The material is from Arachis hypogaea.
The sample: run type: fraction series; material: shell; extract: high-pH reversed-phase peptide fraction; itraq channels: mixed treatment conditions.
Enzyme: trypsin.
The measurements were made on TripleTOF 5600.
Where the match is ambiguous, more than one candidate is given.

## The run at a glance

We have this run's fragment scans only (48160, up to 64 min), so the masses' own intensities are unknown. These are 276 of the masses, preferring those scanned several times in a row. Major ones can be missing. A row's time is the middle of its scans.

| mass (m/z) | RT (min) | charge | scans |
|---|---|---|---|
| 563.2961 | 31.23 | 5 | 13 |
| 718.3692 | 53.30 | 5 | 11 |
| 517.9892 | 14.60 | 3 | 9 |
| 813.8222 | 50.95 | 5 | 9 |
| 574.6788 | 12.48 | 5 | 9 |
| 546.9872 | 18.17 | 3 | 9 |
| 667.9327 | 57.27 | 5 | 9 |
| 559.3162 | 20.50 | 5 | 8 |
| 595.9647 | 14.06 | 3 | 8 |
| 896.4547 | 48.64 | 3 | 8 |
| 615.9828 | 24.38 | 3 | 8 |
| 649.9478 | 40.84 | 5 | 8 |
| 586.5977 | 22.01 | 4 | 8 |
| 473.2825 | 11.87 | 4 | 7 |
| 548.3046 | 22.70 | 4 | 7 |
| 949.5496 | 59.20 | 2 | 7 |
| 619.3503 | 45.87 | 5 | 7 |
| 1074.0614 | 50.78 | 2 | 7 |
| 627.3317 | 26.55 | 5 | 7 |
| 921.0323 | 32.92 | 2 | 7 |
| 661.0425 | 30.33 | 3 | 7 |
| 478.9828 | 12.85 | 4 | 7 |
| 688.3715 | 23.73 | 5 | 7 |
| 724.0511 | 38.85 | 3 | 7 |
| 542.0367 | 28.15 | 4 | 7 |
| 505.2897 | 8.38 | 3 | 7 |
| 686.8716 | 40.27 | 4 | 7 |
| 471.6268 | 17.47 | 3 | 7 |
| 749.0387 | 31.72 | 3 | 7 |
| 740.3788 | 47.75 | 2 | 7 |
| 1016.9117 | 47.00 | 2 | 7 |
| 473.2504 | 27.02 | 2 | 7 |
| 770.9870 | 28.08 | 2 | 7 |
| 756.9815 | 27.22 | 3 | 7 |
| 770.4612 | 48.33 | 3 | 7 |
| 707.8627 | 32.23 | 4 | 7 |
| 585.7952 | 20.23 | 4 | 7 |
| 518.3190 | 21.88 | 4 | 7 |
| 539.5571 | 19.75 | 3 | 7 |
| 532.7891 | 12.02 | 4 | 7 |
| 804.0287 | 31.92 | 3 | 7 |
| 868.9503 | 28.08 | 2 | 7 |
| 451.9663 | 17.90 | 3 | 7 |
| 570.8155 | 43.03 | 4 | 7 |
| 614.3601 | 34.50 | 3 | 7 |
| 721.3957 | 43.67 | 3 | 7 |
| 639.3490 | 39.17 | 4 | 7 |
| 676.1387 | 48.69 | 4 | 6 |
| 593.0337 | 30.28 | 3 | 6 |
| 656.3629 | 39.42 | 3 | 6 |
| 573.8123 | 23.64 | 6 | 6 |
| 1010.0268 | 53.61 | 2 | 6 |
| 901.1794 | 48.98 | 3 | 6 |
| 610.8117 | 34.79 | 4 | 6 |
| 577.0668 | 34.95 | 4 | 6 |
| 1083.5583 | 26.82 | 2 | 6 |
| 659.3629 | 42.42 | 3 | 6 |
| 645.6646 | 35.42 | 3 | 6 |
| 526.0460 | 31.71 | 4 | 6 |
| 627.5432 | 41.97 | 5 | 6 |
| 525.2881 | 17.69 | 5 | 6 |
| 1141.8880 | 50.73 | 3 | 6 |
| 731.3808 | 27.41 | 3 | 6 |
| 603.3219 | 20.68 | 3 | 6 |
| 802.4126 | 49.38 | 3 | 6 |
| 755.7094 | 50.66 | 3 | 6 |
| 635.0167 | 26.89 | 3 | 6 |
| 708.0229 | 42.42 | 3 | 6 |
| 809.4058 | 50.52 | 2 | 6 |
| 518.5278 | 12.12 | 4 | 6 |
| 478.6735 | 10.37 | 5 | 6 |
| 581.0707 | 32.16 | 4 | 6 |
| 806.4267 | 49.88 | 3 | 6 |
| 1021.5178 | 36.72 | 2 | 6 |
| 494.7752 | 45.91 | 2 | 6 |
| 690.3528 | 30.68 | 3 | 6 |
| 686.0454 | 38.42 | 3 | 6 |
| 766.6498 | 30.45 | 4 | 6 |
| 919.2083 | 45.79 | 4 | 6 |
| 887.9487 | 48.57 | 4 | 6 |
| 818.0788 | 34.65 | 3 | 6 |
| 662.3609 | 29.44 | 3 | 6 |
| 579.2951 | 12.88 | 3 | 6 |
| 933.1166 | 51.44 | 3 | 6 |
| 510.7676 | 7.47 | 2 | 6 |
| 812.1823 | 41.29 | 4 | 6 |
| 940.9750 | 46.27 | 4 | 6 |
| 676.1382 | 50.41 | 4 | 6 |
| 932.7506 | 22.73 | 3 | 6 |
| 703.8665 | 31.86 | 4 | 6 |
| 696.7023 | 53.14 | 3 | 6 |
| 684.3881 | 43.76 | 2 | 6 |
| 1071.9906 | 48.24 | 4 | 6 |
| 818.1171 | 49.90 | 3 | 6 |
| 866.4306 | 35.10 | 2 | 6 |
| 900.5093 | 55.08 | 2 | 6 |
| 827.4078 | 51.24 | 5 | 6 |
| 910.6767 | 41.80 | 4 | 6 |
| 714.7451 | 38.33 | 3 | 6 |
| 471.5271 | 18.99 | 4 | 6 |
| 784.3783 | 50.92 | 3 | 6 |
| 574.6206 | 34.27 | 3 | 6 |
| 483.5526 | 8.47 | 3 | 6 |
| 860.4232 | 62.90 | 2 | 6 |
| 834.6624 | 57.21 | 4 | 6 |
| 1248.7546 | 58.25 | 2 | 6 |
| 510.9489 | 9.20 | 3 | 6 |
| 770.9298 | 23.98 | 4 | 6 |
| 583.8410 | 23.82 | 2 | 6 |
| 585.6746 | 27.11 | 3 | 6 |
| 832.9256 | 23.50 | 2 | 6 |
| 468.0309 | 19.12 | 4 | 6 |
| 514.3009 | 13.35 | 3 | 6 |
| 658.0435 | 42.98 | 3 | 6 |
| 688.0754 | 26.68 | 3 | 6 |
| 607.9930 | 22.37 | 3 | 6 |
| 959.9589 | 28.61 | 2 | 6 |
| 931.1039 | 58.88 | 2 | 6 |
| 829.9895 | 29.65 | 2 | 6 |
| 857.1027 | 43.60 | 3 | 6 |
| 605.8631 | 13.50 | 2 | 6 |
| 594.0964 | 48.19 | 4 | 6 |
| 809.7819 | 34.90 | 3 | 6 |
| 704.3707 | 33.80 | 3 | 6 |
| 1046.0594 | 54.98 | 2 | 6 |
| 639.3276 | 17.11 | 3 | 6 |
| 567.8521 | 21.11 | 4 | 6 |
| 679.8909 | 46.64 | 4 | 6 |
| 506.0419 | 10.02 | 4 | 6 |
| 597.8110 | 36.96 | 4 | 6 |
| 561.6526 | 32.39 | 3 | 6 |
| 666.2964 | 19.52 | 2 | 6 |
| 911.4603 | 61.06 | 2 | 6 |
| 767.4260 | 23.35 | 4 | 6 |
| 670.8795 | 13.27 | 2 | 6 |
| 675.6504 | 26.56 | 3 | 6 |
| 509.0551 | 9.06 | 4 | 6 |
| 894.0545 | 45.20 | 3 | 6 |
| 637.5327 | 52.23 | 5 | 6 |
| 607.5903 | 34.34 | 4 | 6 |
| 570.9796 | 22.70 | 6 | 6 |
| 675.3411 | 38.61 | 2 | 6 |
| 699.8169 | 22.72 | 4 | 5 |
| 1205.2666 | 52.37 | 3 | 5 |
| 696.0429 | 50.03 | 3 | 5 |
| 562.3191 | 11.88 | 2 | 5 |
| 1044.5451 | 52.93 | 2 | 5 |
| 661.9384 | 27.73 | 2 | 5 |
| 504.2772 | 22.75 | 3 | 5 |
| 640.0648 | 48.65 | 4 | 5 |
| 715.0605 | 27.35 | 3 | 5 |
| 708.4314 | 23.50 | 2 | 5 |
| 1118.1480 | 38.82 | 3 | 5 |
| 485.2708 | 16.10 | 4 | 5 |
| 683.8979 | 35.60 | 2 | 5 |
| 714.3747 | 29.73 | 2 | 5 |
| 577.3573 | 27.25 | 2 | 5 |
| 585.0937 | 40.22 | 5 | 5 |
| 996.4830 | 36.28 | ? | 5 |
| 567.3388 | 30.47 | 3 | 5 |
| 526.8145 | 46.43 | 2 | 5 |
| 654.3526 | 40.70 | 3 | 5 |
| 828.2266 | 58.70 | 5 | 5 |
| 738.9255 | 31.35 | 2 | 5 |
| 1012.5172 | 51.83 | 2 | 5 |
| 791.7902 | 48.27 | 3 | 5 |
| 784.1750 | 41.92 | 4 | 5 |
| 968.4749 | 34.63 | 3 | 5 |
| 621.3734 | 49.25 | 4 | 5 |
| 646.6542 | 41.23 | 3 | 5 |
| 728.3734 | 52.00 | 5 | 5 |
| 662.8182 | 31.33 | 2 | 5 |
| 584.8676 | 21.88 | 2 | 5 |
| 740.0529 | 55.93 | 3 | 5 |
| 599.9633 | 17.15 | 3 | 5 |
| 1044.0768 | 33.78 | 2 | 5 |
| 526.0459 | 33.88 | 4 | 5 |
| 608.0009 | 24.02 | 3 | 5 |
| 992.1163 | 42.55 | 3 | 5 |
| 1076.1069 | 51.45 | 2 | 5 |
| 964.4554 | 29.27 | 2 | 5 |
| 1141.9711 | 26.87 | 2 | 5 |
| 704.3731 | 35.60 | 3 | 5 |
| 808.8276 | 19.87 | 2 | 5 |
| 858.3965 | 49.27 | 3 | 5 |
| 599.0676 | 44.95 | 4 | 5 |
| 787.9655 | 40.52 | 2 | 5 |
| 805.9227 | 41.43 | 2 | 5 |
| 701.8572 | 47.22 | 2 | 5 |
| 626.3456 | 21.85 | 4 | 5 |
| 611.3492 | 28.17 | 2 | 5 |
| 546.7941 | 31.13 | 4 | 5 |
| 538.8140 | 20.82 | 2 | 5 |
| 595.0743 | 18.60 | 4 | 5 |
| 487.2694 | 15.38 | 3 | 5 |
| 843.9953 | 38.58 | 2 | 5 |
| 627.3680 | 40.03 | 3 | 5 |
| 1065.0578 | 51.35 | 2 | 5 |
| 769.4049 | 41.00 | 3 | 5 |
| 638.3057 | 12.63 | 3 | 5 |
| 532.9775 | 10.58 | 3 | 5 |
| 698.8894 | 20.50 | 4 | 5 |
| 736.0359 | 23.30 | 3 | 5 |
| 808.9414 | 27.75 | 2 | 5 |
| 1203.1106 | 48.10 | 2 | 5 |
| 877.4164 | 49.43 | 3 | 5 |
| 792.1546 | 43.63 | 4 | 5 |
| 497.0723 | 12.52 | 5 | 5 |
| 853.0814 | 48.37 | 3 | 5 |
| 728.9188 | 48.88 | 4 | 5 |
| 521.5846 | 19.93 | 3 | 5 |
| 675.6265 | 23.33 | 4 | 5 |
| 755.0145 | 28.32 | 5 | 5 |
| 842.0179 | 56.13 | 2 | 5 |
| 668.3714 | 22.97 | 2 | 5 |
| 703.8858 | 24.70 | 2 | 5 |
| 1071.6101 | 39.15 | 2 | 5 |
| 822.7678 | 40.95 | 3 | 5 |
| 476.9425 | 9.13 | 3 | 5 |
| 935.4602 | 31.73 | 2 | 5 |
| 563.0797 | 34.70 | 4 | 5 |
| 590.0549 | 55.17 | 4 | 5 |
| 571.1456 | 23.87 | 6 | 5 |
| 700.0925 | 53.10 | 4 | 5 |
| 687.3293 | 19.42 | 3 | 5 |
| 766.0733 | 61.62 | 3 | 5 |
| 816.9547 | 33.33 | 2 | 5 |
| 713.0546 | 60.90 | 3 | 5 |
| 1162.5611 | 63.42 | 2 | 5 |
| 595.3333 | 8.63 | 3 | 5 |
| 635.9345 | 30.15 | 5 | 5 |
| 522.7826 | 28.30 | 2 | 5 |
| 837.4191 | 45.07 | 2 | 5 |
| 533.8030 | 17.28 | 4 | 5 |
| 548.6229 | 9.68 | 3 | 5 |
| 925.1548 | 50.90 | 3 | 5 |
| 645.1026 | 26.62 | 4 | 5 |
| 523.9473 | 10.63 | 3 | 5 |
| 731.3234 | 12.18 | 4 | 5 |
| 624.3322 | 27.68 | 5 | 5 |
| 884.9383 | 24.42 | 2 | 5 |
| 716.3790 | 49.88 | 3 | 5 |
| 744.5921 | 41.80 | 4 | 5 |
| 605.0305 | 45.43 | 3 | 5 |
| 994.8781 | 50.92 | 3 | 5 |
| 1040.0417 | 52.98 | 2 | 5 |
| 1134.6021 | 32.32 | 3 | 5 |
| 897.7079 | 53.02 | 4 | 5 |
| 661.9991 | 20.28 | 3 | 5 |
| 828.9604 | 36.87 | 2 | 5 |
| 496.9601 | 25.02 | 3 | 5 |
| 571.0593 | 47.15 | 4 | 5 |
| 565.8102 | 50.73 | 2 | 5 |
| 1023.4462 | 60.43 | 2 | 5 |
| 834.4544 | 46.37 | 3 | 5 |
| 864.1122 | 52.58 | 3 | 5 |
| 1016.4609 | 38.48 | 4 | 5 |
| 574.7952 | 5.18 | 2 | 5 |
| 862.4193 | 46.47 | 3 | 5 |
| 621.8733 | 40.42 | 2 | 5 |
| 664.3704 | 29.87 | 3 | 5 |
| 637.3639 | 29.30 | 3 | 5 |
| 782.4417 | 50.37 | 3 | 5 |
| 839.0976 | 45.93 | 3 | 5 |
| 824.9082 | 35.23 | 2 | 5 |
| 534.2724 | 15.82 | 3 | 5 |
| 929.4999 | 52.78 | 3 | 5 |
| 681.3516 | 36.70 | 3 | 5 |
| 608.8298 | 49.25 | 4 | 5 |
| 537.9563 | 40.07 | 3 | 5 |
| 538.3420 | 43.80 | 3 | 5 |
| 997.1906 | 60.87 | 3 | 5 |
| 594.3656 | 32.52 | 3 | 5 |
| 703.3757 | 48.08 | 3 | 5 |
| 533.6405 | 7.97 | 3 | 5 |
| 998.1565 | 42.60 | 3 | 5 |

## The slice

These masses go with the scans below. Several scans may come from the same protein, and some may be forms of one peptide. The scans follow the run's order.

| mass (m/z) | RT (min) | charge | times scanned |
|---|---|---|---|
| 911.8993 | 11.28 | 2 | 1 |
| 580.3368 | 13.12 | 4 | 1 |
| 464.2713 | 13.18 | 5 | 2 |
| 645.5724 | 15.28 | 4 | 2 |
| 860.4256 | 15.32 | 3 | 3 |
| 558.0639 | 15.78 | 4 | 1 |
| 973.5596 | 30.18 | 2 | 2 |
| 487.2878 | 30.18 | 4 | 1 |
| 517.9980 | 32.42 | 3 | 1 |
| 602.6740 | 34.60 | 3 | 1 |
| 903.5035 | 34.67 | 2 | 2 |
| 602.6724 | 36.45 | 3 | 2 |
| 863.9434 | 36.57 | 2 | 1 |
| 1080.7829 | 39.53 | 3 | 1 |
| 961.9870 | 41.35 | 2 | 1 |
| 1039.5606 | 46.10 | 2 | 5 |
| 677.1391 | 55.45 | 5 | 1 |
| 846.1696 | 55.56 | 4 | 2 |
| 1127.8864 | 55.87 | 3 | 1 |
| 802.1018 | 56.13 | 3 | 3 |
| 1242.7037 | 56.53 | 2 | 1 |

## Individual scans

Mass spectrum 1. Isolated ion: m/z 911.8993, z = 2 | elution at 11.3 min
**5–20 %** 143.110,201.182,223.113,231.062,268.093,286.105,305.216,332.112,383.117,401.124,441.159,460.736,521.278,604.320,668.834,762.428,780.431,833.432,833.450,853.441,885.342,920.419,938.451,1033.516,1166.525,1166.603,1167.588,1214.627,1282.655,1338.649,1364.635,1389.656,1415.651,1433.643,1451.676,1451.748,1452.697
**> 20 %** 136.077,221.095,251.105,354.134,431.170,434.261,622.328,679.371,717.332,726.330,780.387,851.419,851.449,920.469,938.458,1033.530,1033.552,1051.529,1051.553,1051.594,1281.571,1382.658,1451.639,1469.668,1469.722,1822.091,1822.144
Proposed sequence: (itraq8)-ESTGTASIDDTSYGD (0.99)
Source protein: DNA repair RAD52-like protein (Ahy_B03g067332, A0A445A6K5)
Annotation:
136.077	immonium Y
938.458	b7
851.449	b6
920.469	b7-H2O
434.261	b1
354.134	y3
1382.658	b11
1469.668	b12
1051.553	b8
622.328	b3
780.387	b5
1033.552	b8-H2O
1166.603	b9
521.278	b2
885.342	y8
1451.676	b12-H2O
231.062	internal DD
1364.635	b11-H2O
441.159	y4
604.320	b3-H2O
833.432	b6-H2O

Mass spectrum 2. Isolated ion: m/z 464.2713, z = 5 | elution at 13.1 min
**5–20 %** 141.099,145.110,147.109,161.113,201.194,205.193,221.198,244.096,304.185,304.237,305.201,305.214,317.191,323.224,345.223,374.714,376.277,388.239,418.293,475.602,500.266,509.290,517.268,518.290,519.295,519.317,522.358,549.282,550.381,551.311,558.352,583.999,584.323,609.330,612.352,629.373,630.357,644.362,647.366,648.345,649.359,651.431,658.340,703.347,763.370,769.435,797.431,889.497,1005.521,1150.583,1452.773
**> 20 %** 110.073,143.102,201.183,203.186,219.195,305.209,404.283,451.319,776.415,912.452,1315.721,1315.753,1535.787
Proposed sequence: (itraq8)-VDQLRPGTSGHTLTVK(itraq8) (0.99)
Source protein: Single-stranded DNA binding protein Ssb-like OB fold domain-containing protein (Ahy_A03g011090, A0A445DPJ7)
Annotation:
110.073	immonium H
451.319	y1
1315.721	b10
404.283	b1
644.362	y10-NH3++
305.214	whole tag
519.317	b2
1452.773	b11
651.431	y3
550.381	y2
647.366	b3
649.359	b10-H2O++

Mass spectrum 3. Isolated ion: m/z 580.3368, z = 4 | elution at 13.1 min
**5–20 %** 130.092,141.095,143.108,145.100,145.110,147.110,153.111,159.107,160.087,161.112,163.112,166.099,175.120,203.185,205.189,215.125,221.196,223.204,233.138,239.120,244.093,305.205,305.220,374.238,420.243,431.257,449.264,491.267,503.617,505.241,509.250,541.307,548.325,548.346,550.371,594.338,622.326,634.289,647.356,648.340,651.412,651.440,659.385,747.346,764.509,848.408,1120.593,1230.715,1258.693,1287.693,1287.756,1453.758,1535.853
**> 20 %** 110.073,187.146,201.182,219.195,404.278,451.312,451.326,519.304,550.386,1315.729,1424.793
Proposed sequence: (itraq8)-VDQLRPGTSGHTLTVK(itraq8) with an M+1 precursor (0.98)
Source protein: Single-stranded DNA binding protein Ssb-like OB fold domain-containing protein (Ahy_A03g011090, A0A445DPJ7)
Annotation:
110.073	immonium H
1315.729	b10
451.312	y1
519.304	b2
404.278	b1
550.386	y2
1535.853	b12-H2O
764.509	y4
651.440	y3
1258.693	b9
1287.693	y10-NH3
1230.715	y9-NH3
647.356	b3

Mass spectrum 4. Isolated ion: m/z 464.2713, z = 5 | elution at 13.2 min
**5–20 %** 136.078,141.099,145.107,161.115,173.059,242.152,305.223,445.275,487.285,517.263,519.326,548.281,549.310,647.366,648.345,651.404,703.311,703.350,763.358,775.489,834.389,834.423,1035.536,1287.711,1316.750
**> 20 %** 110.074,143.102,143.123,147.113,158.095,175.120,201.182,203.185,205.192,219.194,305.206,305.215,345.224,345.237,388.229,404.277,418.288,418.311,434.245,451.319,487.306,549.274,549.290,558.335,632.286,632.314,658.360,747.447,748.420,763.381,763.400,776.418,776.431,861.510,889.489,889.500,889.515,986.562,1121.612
The same precursor as scan 2 and at about the same time. Recurring here: scan 2's b1, b3 and y1.
Proposed sequence: (itraq8)-VDQLRPGTSGHTLTVK(itraq8) (0.90)
Source protein: Single-stranded DNA binding protein Ssb-like OB fold domain-containing protein (Ahy_A03g011090, A0A445DPJ7)
Annotation:
451.319	y1
110.074	immonium H
305.215	whole tag
404.277	b1
658.360	b10++
647.366	b3
1287.711	y10-NH3

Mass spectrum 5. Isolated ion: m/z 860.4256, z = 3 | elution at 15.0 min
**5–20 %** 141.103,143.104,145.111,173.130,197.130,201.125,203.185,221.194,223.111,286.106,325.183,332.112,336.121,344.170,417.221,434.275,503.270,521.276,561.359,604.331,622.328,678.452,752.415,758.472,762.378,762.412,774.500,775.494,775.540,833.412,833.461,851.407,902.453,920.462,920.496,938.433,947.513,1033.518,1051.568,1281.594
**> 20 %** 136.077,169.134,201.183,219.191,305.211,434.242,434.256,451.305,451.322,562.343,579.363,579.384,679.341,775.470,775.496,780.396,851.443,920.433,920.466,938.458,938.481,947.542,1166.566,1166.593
Compared with scan 1, this peptide measures about 756.47 Da heavier. Recurring here: that scan's b1, b3, b5, b6, b8 and b9.
Proposed sequence: (itraq8)-ESTGTASIDDTSYGDPVQK(itraq8) (0.99)
Source protein: DNA repair RAD52-like protein (Ahy_B03g067332, A0A445A6K5)
Annotation:
775.496	y4
136.077	immonium Y
451.322	y1
434.256	b1
851.443	b6
947.542	y6
579.384	y2
780.396	b5
169.134	internal PV-CO
938.481	b7
562.343	y2-NH3
305.211	whole tag
1166.593	b9
1281.594	b10
678.452	y3
1051.568	b8
201.125	internal SI
622.328	b3
197.130	internal PV
173.130	internal SI-CO
758.472	y4-NH3
920.462	b7-H2O
503.270	b2-H2O
336.121	internal YGD
752.415	a5
604.331	b3-H2O
332.112	internal DDT

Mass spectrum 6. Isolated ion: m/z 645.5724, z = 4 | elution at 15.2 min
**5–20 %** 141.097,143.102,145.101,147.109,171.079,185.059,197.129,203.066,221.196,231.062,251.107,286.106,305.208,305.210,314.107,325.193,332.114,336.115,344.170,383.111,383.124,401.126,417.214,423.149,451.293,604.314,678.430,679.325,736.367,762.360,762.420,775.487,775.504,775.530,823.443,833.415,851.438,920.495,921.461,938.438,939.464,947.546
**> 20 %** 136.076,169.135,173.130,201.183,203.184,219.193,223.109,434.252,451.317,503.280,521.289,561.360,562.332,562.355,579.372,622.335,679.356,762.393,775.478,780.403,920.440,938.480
The same neutral mass as scan 5, at another charge and at about the same time. The peaks in common include scan 5's b3, b5, b6, b7, y1, y2, y4 and y6.
Proposed sequence: (itraq8)-ESTGTASIDDTSYGDPVQK(itraq8) (0.99)
Source protein: DNA repair RAD52-like protein (Ahy_B03g067332, A0A445A6K5)
Annotation:
434.252	b1
451.317	y1
136.076	immonium Y
579.372	y2
562.355	y2-NH3
169.135	internal PV-CO
780.403	b5
679.356	b4
762.393	b5-H2O
521.289	b2
622.335	b3
938.480	b7
503.280	b2-H2O
775.504	y4
851.438	b6
231.062	internal DD
833.415	b6-H2O
947.546	y6
197.129	internal PV
203.066	internal DD-CO
423.149	internal SYGD
604.314	b3-H2O
823.443	a6

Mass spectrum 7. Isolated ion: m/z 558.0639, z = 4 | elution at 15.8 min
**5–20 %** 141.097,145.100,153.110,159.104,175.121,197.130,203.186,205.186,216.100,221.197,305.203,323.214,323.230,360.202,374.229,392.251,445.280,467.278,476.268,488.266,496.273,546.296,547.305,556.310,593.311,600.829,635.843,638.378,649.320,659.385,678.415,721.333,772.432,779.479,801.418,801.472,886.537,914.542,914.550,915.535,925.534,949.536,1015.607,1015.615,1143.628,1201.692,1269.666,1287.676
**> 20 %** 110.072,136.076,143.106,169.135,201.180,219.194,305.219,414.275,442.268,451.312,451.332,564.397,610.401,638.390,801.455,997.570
Proposed sequence: (itraq8)-HPVYITQGSYTNIK(itraq8) (0.99)
Source protein: 2-C-methyl-D-erythritol 4-phosphate cytidylyltransferase, chloroplastic (Ahy_B01g056256, A0A445AYE6)
Annotation:
442.268	b1
451.312	y1
136.076	immonium Y
638.390	b3
801.455	b4
564.397	y2
610.401	a3
110.072	immonium H
997.570	b6-H2O
414.275	a1
1269.666	b9-H2O
1015.607	b6
1287.676	b9
886.537	a5
1143.628	b7
779.479	y4
600.829	b8++
914.542	b5
925.534	y5-NH3
635.843	b9-NH3++

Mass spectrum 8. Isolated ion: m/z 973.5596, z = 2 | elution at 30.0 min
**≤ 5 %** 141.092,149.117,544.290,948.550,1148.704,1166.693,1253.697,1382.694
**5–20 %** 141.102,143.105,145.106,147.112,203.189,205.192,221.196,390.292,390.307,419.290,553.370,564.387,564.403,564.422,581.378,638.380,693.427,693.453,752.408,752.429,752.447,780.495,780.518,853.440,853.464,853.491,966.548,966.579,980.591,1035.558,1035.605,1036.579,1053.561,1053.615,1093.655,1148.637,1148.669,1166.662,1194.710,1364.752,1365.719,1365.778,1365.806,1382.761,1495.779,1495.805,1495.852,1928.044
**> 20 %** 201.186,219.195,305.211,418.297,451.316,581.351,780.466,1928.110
Proposed sequence: (itraq8)-IYGNTLSISEIK(itraq8) (0.99)
Source protein: phosphoglucomutase (alpha-D-glucose-1,6-bisphosphate-dependent) (DS421_19g675230, A0A6B9VF09)
Annotation:
418.297	b1
451.316	y1
305.211	whole tag
581.351	b2
780.466	y4
980.591	y6
1382.761	b10
1166.662	b8
853.464	b5
1365.778	y10
638.380	b3
966.548	b6
390.307	a1
752.429	b4
1093.655	y7
564.403	y2
1035.558	b7-H2O
1495.852	b11
1148.669	b8-H2O
1364.752	b10-H2O
1194.710	y8
553.370	a2
1365.719	b10-NH3
693.453	y3
1036.579	b7-NH3
1253.697	b9
948.550	b6-H2O

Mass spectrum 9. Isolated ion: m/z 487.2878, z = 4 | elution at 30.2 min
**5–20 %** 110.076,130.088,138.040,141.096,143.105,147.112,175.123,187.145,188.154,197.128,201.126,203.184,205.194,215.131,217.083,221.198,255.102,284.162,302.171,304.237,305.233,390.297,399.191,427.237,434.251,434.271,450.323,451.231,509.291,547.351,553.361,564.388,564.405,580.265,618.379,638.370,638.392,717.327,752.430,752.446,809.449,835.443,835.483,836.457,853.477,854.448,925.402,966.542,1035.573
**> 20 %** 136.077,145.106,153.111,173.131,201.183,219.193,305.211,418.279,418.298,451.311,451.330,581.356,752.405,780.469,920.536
The same neutral mass as scan 8, in a different charge state and at about the same time. Shared peaks include scan 8's b2, b3, b4, b5, b6, y1, y2 and y4.
Proposed sequence: (itraq8)-IYGNTLSISEIK(itraq8) (0.99)
Source protein: phosphoglucomutase (alpha-D-glucose-1,6-bisphosphate-dependent) (DS421_19g675230, A0A6B9VF09)
Annotation:
418.298	b1
451.311	y1
136.077	immonium Y
780.469	y4
581.356	b2
638.392	b3
1035.573	b7-H2O
390.297	a1
564.405	y2
853.477	b5
284.162	internal TLS-H2O
547.351	y7++
836.457	b5-NH3
966.542	b6
752.430	b4
553.361	a2
302.171	internal TLS

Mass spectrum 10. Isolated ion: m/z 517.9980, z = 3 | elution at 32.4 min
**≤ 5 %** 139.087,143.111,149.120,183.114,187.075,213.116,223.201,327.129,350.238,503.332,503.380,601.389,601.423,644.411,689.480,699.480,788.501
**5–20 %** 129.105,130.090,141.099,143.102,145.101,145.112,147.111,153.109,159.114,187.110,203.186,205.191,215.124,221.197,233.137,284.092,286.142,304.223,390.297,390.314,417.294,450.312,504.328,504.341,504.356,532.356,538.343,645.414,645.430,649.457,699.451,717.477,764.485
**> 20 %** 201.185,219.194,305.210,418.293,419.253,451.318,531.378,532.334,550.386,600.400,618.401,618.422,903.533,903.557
Proposed sequence: (itraq8)-LISVADVVK(itraq8) (0.99)
Source protein: phosphoglucomutase (alpha-D-glucose-1,6-bisphosphate-dependent) (DS421_19g675230, A0A6B9VF09)
Annotation:
418.293	b1
451.318	y1
600.400	b3-H2O
531.378	b2
550.386	y2
305.210	whole tag
903.557	b6
618.422	b3
187.110	internal SV
717.477	b4
390.297	a1
159.114	internal SV-CO
286.142	internal VAD
764.485	y4
649.457	y3
699.480	b4-H2O
503.380	a2

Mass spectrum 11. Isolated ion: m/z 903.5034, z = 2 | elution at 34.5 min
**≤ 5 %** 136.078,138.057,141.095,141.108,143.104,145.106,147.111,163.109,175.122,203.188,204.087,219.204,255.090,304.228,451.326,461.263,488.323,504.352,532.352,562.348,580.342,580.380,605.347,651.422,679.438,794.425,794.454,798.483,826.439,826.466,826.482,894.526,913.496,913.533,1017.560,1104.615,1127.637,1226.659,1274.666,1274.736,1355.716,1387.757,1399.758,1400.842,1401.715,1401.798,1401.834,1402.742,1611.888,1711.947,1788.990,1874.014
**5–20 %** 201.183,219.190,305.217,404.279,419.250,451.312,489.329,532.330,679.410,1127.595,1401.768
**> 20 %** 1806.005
Proposed sequence: (itraq8)-NLFFSVDVEK(itraq8) (0.99)
Source protein: UDP-glucose 6-dehydrogenase (Ahy_A05g024206, A0A445D5C7)
Annotation:
1806.005	p
419.250	b1
679.410	b3
1127.595	b7
451.312	y1
532.330	b2
1127.637	y7
504.352	a2
1355.716	b9
1274.666	y8
679.438	y3
826.482	b4
794.454	y4
651.422	a3
1226.659	b8
1387.757	y9
913.496	b5
894.526	p-H2O++
562.348	y2-H2O

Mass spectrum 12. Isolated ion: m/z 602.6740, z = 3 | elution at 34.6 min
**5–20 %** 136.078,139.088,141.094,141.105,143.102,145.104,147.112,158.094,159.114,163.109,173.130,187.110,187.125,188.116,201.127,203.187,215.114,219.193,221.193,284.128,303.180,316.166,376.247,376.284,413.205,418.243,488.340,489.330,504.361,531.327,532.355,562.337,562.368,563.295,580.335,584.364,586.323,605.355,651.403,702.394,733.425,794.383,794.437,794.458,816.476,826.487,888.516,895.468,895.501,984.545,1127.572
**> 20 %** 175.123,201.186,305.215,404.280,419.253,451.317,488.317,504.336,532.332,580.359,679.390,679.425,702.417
The same neutral mass as scan 11, at another charge and at about the same time. The peaks in common include scan 11's b1, b2, b4, y1, y3 and y4.
Proposed sequence: (itraq8)-NLFFSVDVEK(itraq8) (0.99)
Source protein: UDP-glucose 6-dehydrogenase (Ahy_A05g024206, A0A445D5C7)
Annotation:
419.253	b1
532.332	b2
580.359	y2
451.317	y1
679.425	y3
504.336	a2
895.501	b5-H2O
794.458	y4
651.403	a3
826.487	b4
Another precursor seems to contribute: (itraq8)-VPTVDVSVVDLTVR, charge 3, m/z 601.68; its peaks: y4 488.317, y6 702.417, b5 816.476, y8 888.516

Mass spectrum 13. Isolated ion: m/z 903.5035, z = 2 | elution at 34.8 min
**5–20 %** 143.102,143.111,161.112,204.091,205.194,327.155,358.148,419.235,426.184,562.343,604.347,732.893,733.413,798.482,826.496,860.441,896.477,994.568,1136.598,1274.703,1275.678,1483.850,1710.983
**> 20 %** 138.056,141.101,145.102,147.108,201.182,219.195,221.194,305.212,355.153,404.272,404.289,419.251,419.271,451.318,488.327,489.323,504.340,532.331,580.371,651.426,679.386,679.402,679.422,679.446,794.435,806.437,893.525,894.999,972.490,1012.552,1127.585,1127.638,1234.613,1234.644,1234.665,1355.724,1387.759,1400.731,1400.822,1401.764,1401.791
The same precursor as scan 11 and at about the same time. Shared peaks include that scan's b1, b2, b3, b7, b9, y1, y7 and y9.
Proposed sequence: (itraq8)-NLFFSVDVEK(itraq8) (0.99)
Source protein: UDP-glucose 6-dehydrogenase (Ahy_A05g024206, A0A445D5C7)
Annotation:
419.251	b1
451.318	y1
679.422	y3
1127.585	b7
532.331	b2
305.212	whole tag
1127.638	y7
679.402	b3
504.340	a2
893.525	y5
651.426	a3
580.371	y2
1387.759	y9
894.999	p-NH3++
1355.724	b9
562.343	y2-H2O
994.568	b6-H2O
896.477	b5-NH3
1274.703	y8

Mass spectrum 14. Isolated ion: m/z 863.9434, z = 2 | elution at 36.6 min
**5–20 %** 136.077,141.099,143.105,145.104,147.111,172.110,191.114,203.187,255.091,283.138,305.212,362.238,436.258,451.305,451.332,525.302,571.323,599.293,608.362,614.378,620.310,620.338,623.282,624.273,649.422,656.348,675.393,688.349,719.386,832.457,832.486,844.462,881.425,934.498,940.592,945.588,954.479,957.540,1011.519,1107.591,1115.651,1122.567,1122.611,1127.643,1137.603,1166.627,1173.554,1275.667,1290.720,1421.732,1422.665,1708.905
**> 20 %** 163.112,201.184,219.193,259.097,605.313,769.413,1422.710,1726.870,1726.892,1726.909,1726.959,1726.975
Proposed sequence: (itraq8)-GQDFELIPFGSGR (0.90)
Source protein: Cytochrome P450 (Ahy_A02g006412, A0A445EA51)
Annotation:
1726.892	p
605.313	b3
305.212	whole tag
620.310	y6
1107.591	b7
362.238	b1
881.425	b5

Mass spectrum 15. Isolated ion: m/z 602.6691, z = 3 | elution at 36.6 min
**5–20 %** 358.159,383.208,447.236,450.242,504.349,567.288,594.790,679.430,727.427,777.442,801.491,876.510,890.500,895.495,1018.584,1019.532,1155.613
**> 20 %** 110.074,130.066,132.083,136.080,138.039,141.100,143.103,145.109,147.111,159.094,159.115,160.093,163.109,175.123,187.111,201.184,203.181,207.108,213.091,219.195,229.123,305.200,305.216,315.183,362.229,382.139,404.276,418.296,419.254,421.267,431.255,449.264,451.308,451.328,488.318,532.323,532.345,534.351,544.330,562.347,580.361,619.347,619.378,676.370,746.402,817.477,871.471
The same neutral mass as scan 13, in a different charge state, but 2 min later. Shared peaks include scan 13's b1, y2 and y3.
Proposed sequence: (itraq8)-NLFFSVDVEK(itraq8) (0.90)
Source protein: UDP-glucose 6-dehydrogenase (Ahy_A05g024206, A0A445D5C7)
Annotation:
532.345	b2
419.254	b1
580.361	y2
562.347	y2-H2O
504.349	a2
895.495	b5-H2O
777.442	y4-NH3
876.510	y5-NH3
679.430	y3

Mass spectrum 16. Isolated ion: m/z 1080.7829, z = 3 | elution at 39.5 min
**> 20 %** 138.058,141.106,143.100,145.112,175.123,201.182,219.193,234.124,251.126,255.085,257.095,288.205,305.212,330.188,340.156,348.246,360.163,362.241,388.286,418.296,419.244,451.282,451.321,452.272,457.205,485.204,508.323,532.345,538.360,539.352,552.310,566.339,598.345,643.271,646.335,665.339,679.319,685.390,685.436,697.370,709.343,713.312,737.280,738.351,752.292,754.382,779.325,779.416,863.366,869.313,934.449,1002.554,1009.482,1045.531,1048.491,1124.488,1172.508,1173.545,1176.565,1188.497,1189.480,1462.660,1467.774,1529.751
Proposed sequence: (itraq8)-FGGMGM(ox)GDDPMGAMGAM(ox)GGMGGMDFSK(itraq8) (0.30) or (itraq8)-FGGMGM(ox)GDDPMGAM(ox)GAMGGMGGMDFSK(itraq8) (0.25) or (itraq8)-FGGMGM(ox)GDDPM(ox)GAMGAMGGMGGMDFSK(itraq8) (0.15) or (itraq8)-FGGMGMGDDPMGAM(ox)GAM(ox)GGMGGMDFSK(itraq8) (0.05)
Source protein: Co-chaperone protein p23 (Ahy_A06g027034, A0A445CMF2), if the peptide is right
Annotation for the leading candidate:
451.321	y1
1188.497	b9
305.212	whole tag
1045.531	y7
754.382	b5
538.360	y2
697.370	b4
1176.565	y8

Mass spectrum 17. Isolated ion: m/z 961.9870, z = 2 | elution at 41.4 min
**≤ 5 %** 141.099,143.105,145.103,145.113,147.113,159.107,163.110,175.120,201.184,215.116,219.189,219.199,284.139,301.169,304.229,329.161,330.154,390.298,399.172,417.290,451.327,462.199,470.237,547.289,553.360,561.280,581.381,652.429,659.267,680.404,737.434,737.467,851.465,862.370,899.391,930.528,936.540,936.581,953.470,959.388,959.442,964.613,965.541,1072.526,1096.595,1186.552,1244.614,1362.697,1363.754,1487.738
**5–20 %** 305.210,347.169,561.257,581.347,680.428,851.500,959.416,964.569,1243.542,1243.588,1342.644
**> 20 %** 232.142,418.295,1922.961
Proposed sequence: (itraq8)-IYVGNLPWDVDN(deam)GR (0.99)
Source protein: galactinol--sucrose galactosyltransferase (Ahy_B03g068695, A0A445AAQ5)
Annotation:
232.142	y2
418.295	b1
347.169	y3
964.569	b6
561.257	y5
959.416	y8
680.428	b3
1243.588	y11
1342.644	y12
851.500	b5
390.298	a1
553.360	a2
175.120	y1
329.161	y3-H2O
462.199	y4
215.116	y2-NH3
936.581	a6
953.470	p-NH3++
652.429	a3
284.139	internal PW
659.267	y6-NH3
1186.552	y10
862.370	y7
1072.526	y9

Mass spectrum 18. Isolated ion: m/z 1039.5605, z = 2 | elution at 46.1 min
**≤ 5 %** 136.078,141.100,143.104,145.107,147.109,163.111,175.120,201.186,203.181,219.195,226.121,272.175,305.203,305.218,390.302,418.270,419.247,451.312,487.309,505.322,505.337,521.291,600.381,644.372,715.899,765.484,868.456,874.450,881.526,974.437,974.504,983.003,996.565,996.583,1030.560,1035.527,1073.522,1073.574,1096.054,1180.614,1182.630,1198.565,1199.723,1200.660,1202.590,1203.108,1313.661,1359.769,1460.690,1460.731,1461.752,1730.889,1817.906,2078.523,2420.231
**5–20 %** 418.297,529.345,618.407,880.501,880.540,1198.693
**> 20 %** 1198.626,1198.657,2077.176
Proposed sequence: (itraq8)-LSIFDPQVTEDQIIR (0.99)
Source protein: UDP-glucose 6-dehydrogenase (Ahy_A05g024206, A0A445D5C7)
Annotation:
1198.657	y10
880.501	b5
418.297	b1
529.345	y4
618.407	b3
765.484	b4
175.120	y1
487.309	b2-H2O
644.372	y5
874.450	y7
390.302	a1
1030.560	p-H2O++
1313.661	y11
505.322	b2
1460.731	y12
1180.614	y10-H2O

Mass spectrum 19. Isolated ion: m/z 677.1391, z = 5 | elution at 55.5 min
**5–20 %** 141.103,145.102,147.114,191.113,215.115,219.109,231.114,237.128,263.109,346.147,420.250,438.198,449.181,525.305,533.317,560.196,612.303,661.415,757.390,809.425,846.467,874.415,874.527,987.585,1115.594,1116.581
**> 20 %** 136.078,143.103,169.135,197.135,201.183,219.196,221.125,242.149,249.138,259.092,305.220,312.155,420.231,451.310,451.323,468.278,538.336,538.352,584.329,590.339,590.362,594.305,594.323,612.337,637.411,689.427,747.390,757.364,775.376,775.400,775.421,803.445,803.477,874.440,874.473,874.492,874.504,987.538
Proposed sequence: (itraq8)-YGSYVLQFADDFTYTDPVDGSVVSK(itraq8) (0.90)
Source protein: phosphoglucomutase (alpha-D-glucose-1,6-bisphosphate-dependent) (DS421_19g675230, A0A6B9VF09)
Annotation:
136.078	immonium Y
874.473	b5
538.352	y2
987.538	b6
637.411	y3
451.323	y1
468.278	b1
612.337	b3
312.155	internal DPV
775.400	b4
594.323	b3-H2O
584.329	a3
525.305	b2
1115.594	b7
757.390	b4-H2O
846.467	a5

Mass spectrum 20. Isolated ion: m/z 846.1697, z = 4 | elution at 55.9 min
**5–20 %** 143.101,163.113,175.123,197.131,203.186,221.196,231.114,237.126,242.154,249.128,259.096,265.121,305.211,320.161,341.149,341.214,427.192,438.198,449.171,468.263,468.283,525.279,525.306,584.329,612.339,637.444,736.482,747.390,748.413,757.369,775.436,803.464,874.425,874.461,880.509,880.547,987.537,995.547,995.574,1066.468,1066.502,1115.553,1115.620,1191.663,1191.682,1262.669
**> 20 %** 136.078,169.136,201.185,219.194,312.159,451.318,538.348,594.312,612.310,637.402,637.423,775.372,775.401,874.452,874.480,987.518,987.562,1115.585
The same neutral mass as scan 19, in a different charge state and at about the same time. The peaks in common include scan 19's b3, b4, b5, b6, b7, y1, y2 and y3.
Proposed sequence: (itraq8)-YGSYVLQFADDFTYTDPVDGSVVSK(itraq8) (0.99)
Source protein: phosphoglucomutase (alpha-D-glucose-1,6-bisphosphate-dependent) (DS421_19g675230, A0A6B9VF09)
Annotation:
538.348	y2
775.401	b4
451.318	y1
637.423	y3
136.078	immonium Y
594.312	b3-H2O
312.159	internal DPV
1115.620	b7
612.339	b3
468.283	b1
757.369	b4-H2O
995.574	y7
987.537	b6
880.547	y6
874.461	b5
584.329	a3
449.171	internal FADD
1262.669	b8
1191.682	y9
736.482	y4
525.306	b2

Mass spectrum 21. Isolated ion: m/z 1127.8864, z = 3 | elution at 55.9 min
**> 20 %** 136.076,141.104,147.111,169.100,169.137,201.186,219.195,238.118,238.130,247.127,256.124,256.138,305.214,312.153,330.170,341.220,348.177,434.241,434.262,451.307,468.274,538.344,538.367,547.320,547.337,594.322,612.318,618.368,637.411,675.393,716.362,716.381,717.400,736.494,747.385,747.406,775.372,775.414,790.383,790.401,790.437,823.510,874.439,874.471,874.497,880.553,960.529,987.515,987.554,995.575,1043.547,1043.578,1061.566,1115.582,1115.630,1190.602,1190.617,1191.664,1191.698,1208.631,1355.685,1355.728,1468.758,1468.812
Same neutral mass as scan 20, in a different charge state and at about the same time. Shared peaks include scan 20's b5, b6, y2, y3, y4, y6, y7 and y9.
Proposed sequence: (itraq8)-YGSYVLQFADDFTYTDPVDGSVVSK(itraq8) (0.99)
Source protein: phosphoglucomutase (alpha-D-glucose-1,6-bisphosphate-dependent) (DS421_19g675230, A0A6B9VF09)
Annotation:
538.344	y2
874.471	b5
1115.582	b7
637.411	y3
987.554	b6
468.274	b1
880.553	y6
612.318	b3
136.076	immonium Y
305.214	whole tag
594.322	b3-H2O
736.494	y4
995.575	y7
823.510	y5
341.220	internal VLQ
1191.698	y9

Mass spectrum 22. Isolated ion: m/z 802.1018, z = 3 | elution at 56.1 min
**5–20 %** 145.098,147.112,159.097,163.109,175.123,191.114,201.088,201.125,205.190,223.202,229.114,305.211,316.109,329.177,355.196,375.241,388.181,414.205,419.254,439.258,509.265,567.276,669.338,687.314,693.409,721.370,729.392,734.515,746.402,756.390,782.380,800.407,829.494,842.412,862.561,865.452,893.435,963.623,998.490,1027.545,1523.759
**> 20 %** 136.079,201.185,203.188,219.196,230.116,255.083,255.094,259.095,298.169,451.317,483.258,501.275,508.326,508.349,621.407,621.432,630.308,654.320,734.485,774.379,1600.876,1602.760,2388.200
Proposed sequence: TQTGIEGLNIAEDVTQLIGK(itraq8) (0.99)
Source protein: Cysteine synthase (Ahy_A03g011429, A0A445DQT8)
Annotation:
451.317	y1
508.349	y2
621.432	y3
230.116	b2
501.275	b5
483.258	b5-H2O
630.308	b6
734.515	y4
862.561	y5
963.623	y6
388.181	b4
800.407	b8
1027.545	b10

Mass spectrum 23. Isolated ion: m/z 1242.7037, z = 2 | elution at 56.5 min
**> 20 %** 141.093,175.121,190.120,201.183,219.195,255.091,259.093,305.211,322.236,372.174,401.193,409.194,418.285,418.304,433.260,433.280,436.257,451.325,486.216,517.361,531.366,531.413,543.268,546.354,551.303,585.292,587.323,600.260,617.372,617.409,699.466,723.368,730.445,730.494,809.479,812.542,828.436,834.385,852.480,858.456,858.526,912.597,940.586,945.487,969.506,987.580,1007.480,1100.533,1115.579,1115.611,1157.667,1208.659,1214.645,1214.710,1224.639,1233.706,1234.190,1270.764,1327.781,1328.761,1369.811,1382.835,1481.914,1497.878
Proposed sequence: (itraq8)-QLALQEGLLVGISSGAAAAAAIR (0.90)
Source protein: Cysteine synthase (Ahy_A03g011429, A0A445DQT8)
Annotation:
1115.611	y13
1270.764	b9
546.354	b2
1497.878	y17
1157.667	b8
305.211	whole tag
1327.781	y15
175.121	y1
1233.706	p-H2O++
858.526	b5
1234.190	p-NH3++
987.580	b6
1369.811	b10

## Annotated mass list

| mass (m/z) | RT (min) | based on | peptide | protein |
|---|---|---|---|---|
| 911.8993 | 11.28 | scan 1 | (itraq8)-ESTGTASIDDTSYGD | DNA repair RAD52-like protein (A0A445A6K5) |
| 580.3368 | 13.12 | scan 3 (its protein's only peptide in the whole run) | (itraq8)-VDQLRPGTSGHTLTVK(itraq8) with an M+1 precursor | Single-stranded DNA binding protein Ssb-like OB fold domain-containing protein (A0A445DPJ7) (rests on one peptide) |
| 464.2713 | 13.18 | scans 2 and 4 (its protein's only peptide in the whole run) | (itraq8)-VDQLRPGTSGHTLTVK(itraq8) | Single-stranded DNA binding protein Ssb-like OB fold domain-containing protein (A0A445DPJ7) (rests on one peptide) |
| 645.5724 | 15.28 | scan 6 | (itraq8)-ESTGTASIDDTSYGDPVQK(itraq8) | DNA repair RAD52-like protein (A0A445A6K5) |
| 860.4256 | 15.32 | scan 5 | (itraq8)-ESTGTASIDDTSYGDPVQK(itraq8) | DNA repair RAD52-like protein (A0A445A6K5) |
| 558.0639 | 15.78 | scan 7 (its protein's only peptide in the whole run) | (itraq8)-HPVYITQGSYTNIK(itraq8) | 2-C-methyl-D-erythritol 4-phosphate cytidylyltransferase, chloroplastic (A0A445AYE6) (rests on one peptide) |
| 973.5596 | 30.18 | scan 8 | (itraq8)-IYGNTLSISEIK(itraq8) | phosphoglucomutase (alpha-D-glucose-1,6-bisphosphate-dependent) (A0A6B9VF09) |
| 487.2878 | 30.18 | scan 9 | (itraq8)-IYGNTLSISEIK(itraq8) | phosphoglucomutase (alpha-D-glucose-1,6-bisphosphate-dependent) (A0A6B9VF09) |
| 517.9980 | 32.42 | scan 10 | (itraq8)-LISVADVVK(itraq8) | phosphoglucomutase (alpha-D-glucose-1,6-bisphosphate-dependent) (A0A6B9VF09) |
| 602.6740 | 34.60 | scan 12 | (itraq8)-NLFFSVDVEK(itraq8) | UDP-glucose 6-dehydrogenase (A0A445D5C7) |
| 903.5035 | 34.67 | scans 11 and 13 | (itraq8)-NLFFSVDVEK(itraq8) | UDP-glucose 6-dehydrogenase (A0A445D5C7) |
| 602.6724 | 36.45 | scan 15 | (itraq8)-NLFFSVDVEK(itraq8) | UDP-glucose 6-dehydrogenase (A0A445D5C7) |
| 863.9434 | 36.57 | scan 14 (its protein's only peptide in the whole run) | (itraq8)-GQDFELIPFGSGR | Cytochrome P450 (A0A445EA51) (rests on one peptide) |
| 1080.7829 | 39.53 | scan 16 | (itraq8)-FGGMGM(ox)GDDPMGAMGAM(ox)GGMGGMDFSK(itraq8) (only a guess) | Co-chaperone protein p23 (A0A445CMF2), if the peptide is right |
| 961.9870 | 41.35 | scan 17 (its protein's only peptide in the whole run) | (itraq8)-IYVGNLPWDVDN(deam)GR | galactinol--sucrose galactosyltransferase (A0A445AAQ5) (rests on one peptide) |
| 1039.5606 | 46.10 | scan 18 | (itraq8)-LSIFDPQVTEDQIIR | UDP-glucose 6-dehydrogenase (A0A445D5C7) |
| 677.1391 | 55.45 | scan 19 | (itraq8)-YGSYVLQFADDFTYTDPVDGSVVSK(itraq8) | phosphoglucomutase (alpha-D-glucose-1,6-bisphosphate-dependent) (A0A6B9VF09) |
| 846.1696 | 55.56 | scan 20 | (itraq8)-YGSYVLQFADDFTYTDPVDGSVVSK(itraq8) | phosphoglucomutase (alpha-D-glucose-1,6-bisphosphate-dependent) (A0A6B9VF09) |
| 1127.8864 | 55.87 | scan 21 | (itraq8)-YGSYVLQFADDFTYTDPVDGSVVSK(itraq8) | phosphoglucomutase (alpha-D-glucose-1,6-bisphosphate-dependent) (A0A6B9VF09) |
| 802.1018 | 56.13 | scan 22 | TQTGIEGLNIAEDVTQLIGK(itraq8) | Cysteine synthase (A0A445DQT8) |
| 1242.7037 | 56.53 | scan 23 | (itraq8)-QLALQEGLLVGISSGAAAAAAIR | Cysteine synthase (A0A445DQT8) |

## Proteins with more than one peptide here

- Scans 1, 5 and 6: 2 peptides of DNA repair RAD52-like protein (Ahy_B03g067332, A0A445A6K5). These scans cover residues 139-157 of its 182 residues.
- Scans 8, 9, 10, 19, 20 and 21: 3 peptides of phosphoglucomutase (alpha-D-glucose-1,6-bisphosphate-dependent) (DS421_19g675230, A0A6B9VF09). These scans cover residues 216-227, 477-485 and 529-553 of its 628 residues.
- Scans 11, 12, 13, 15 and 18: 2 peptides of UDP-glucose 6-dehydrogenase (Ahy_A05g024206, A0A445D5C7). These scans cover residues 65-74 and 360-374 of its 480 residues.
- Scans 22 and 23: 2 peptides of Cysteine synthase (Ahy_A03g011429, A0A445DQT8). These scans cover residues 82-101 and 343-365 of its 408 residues.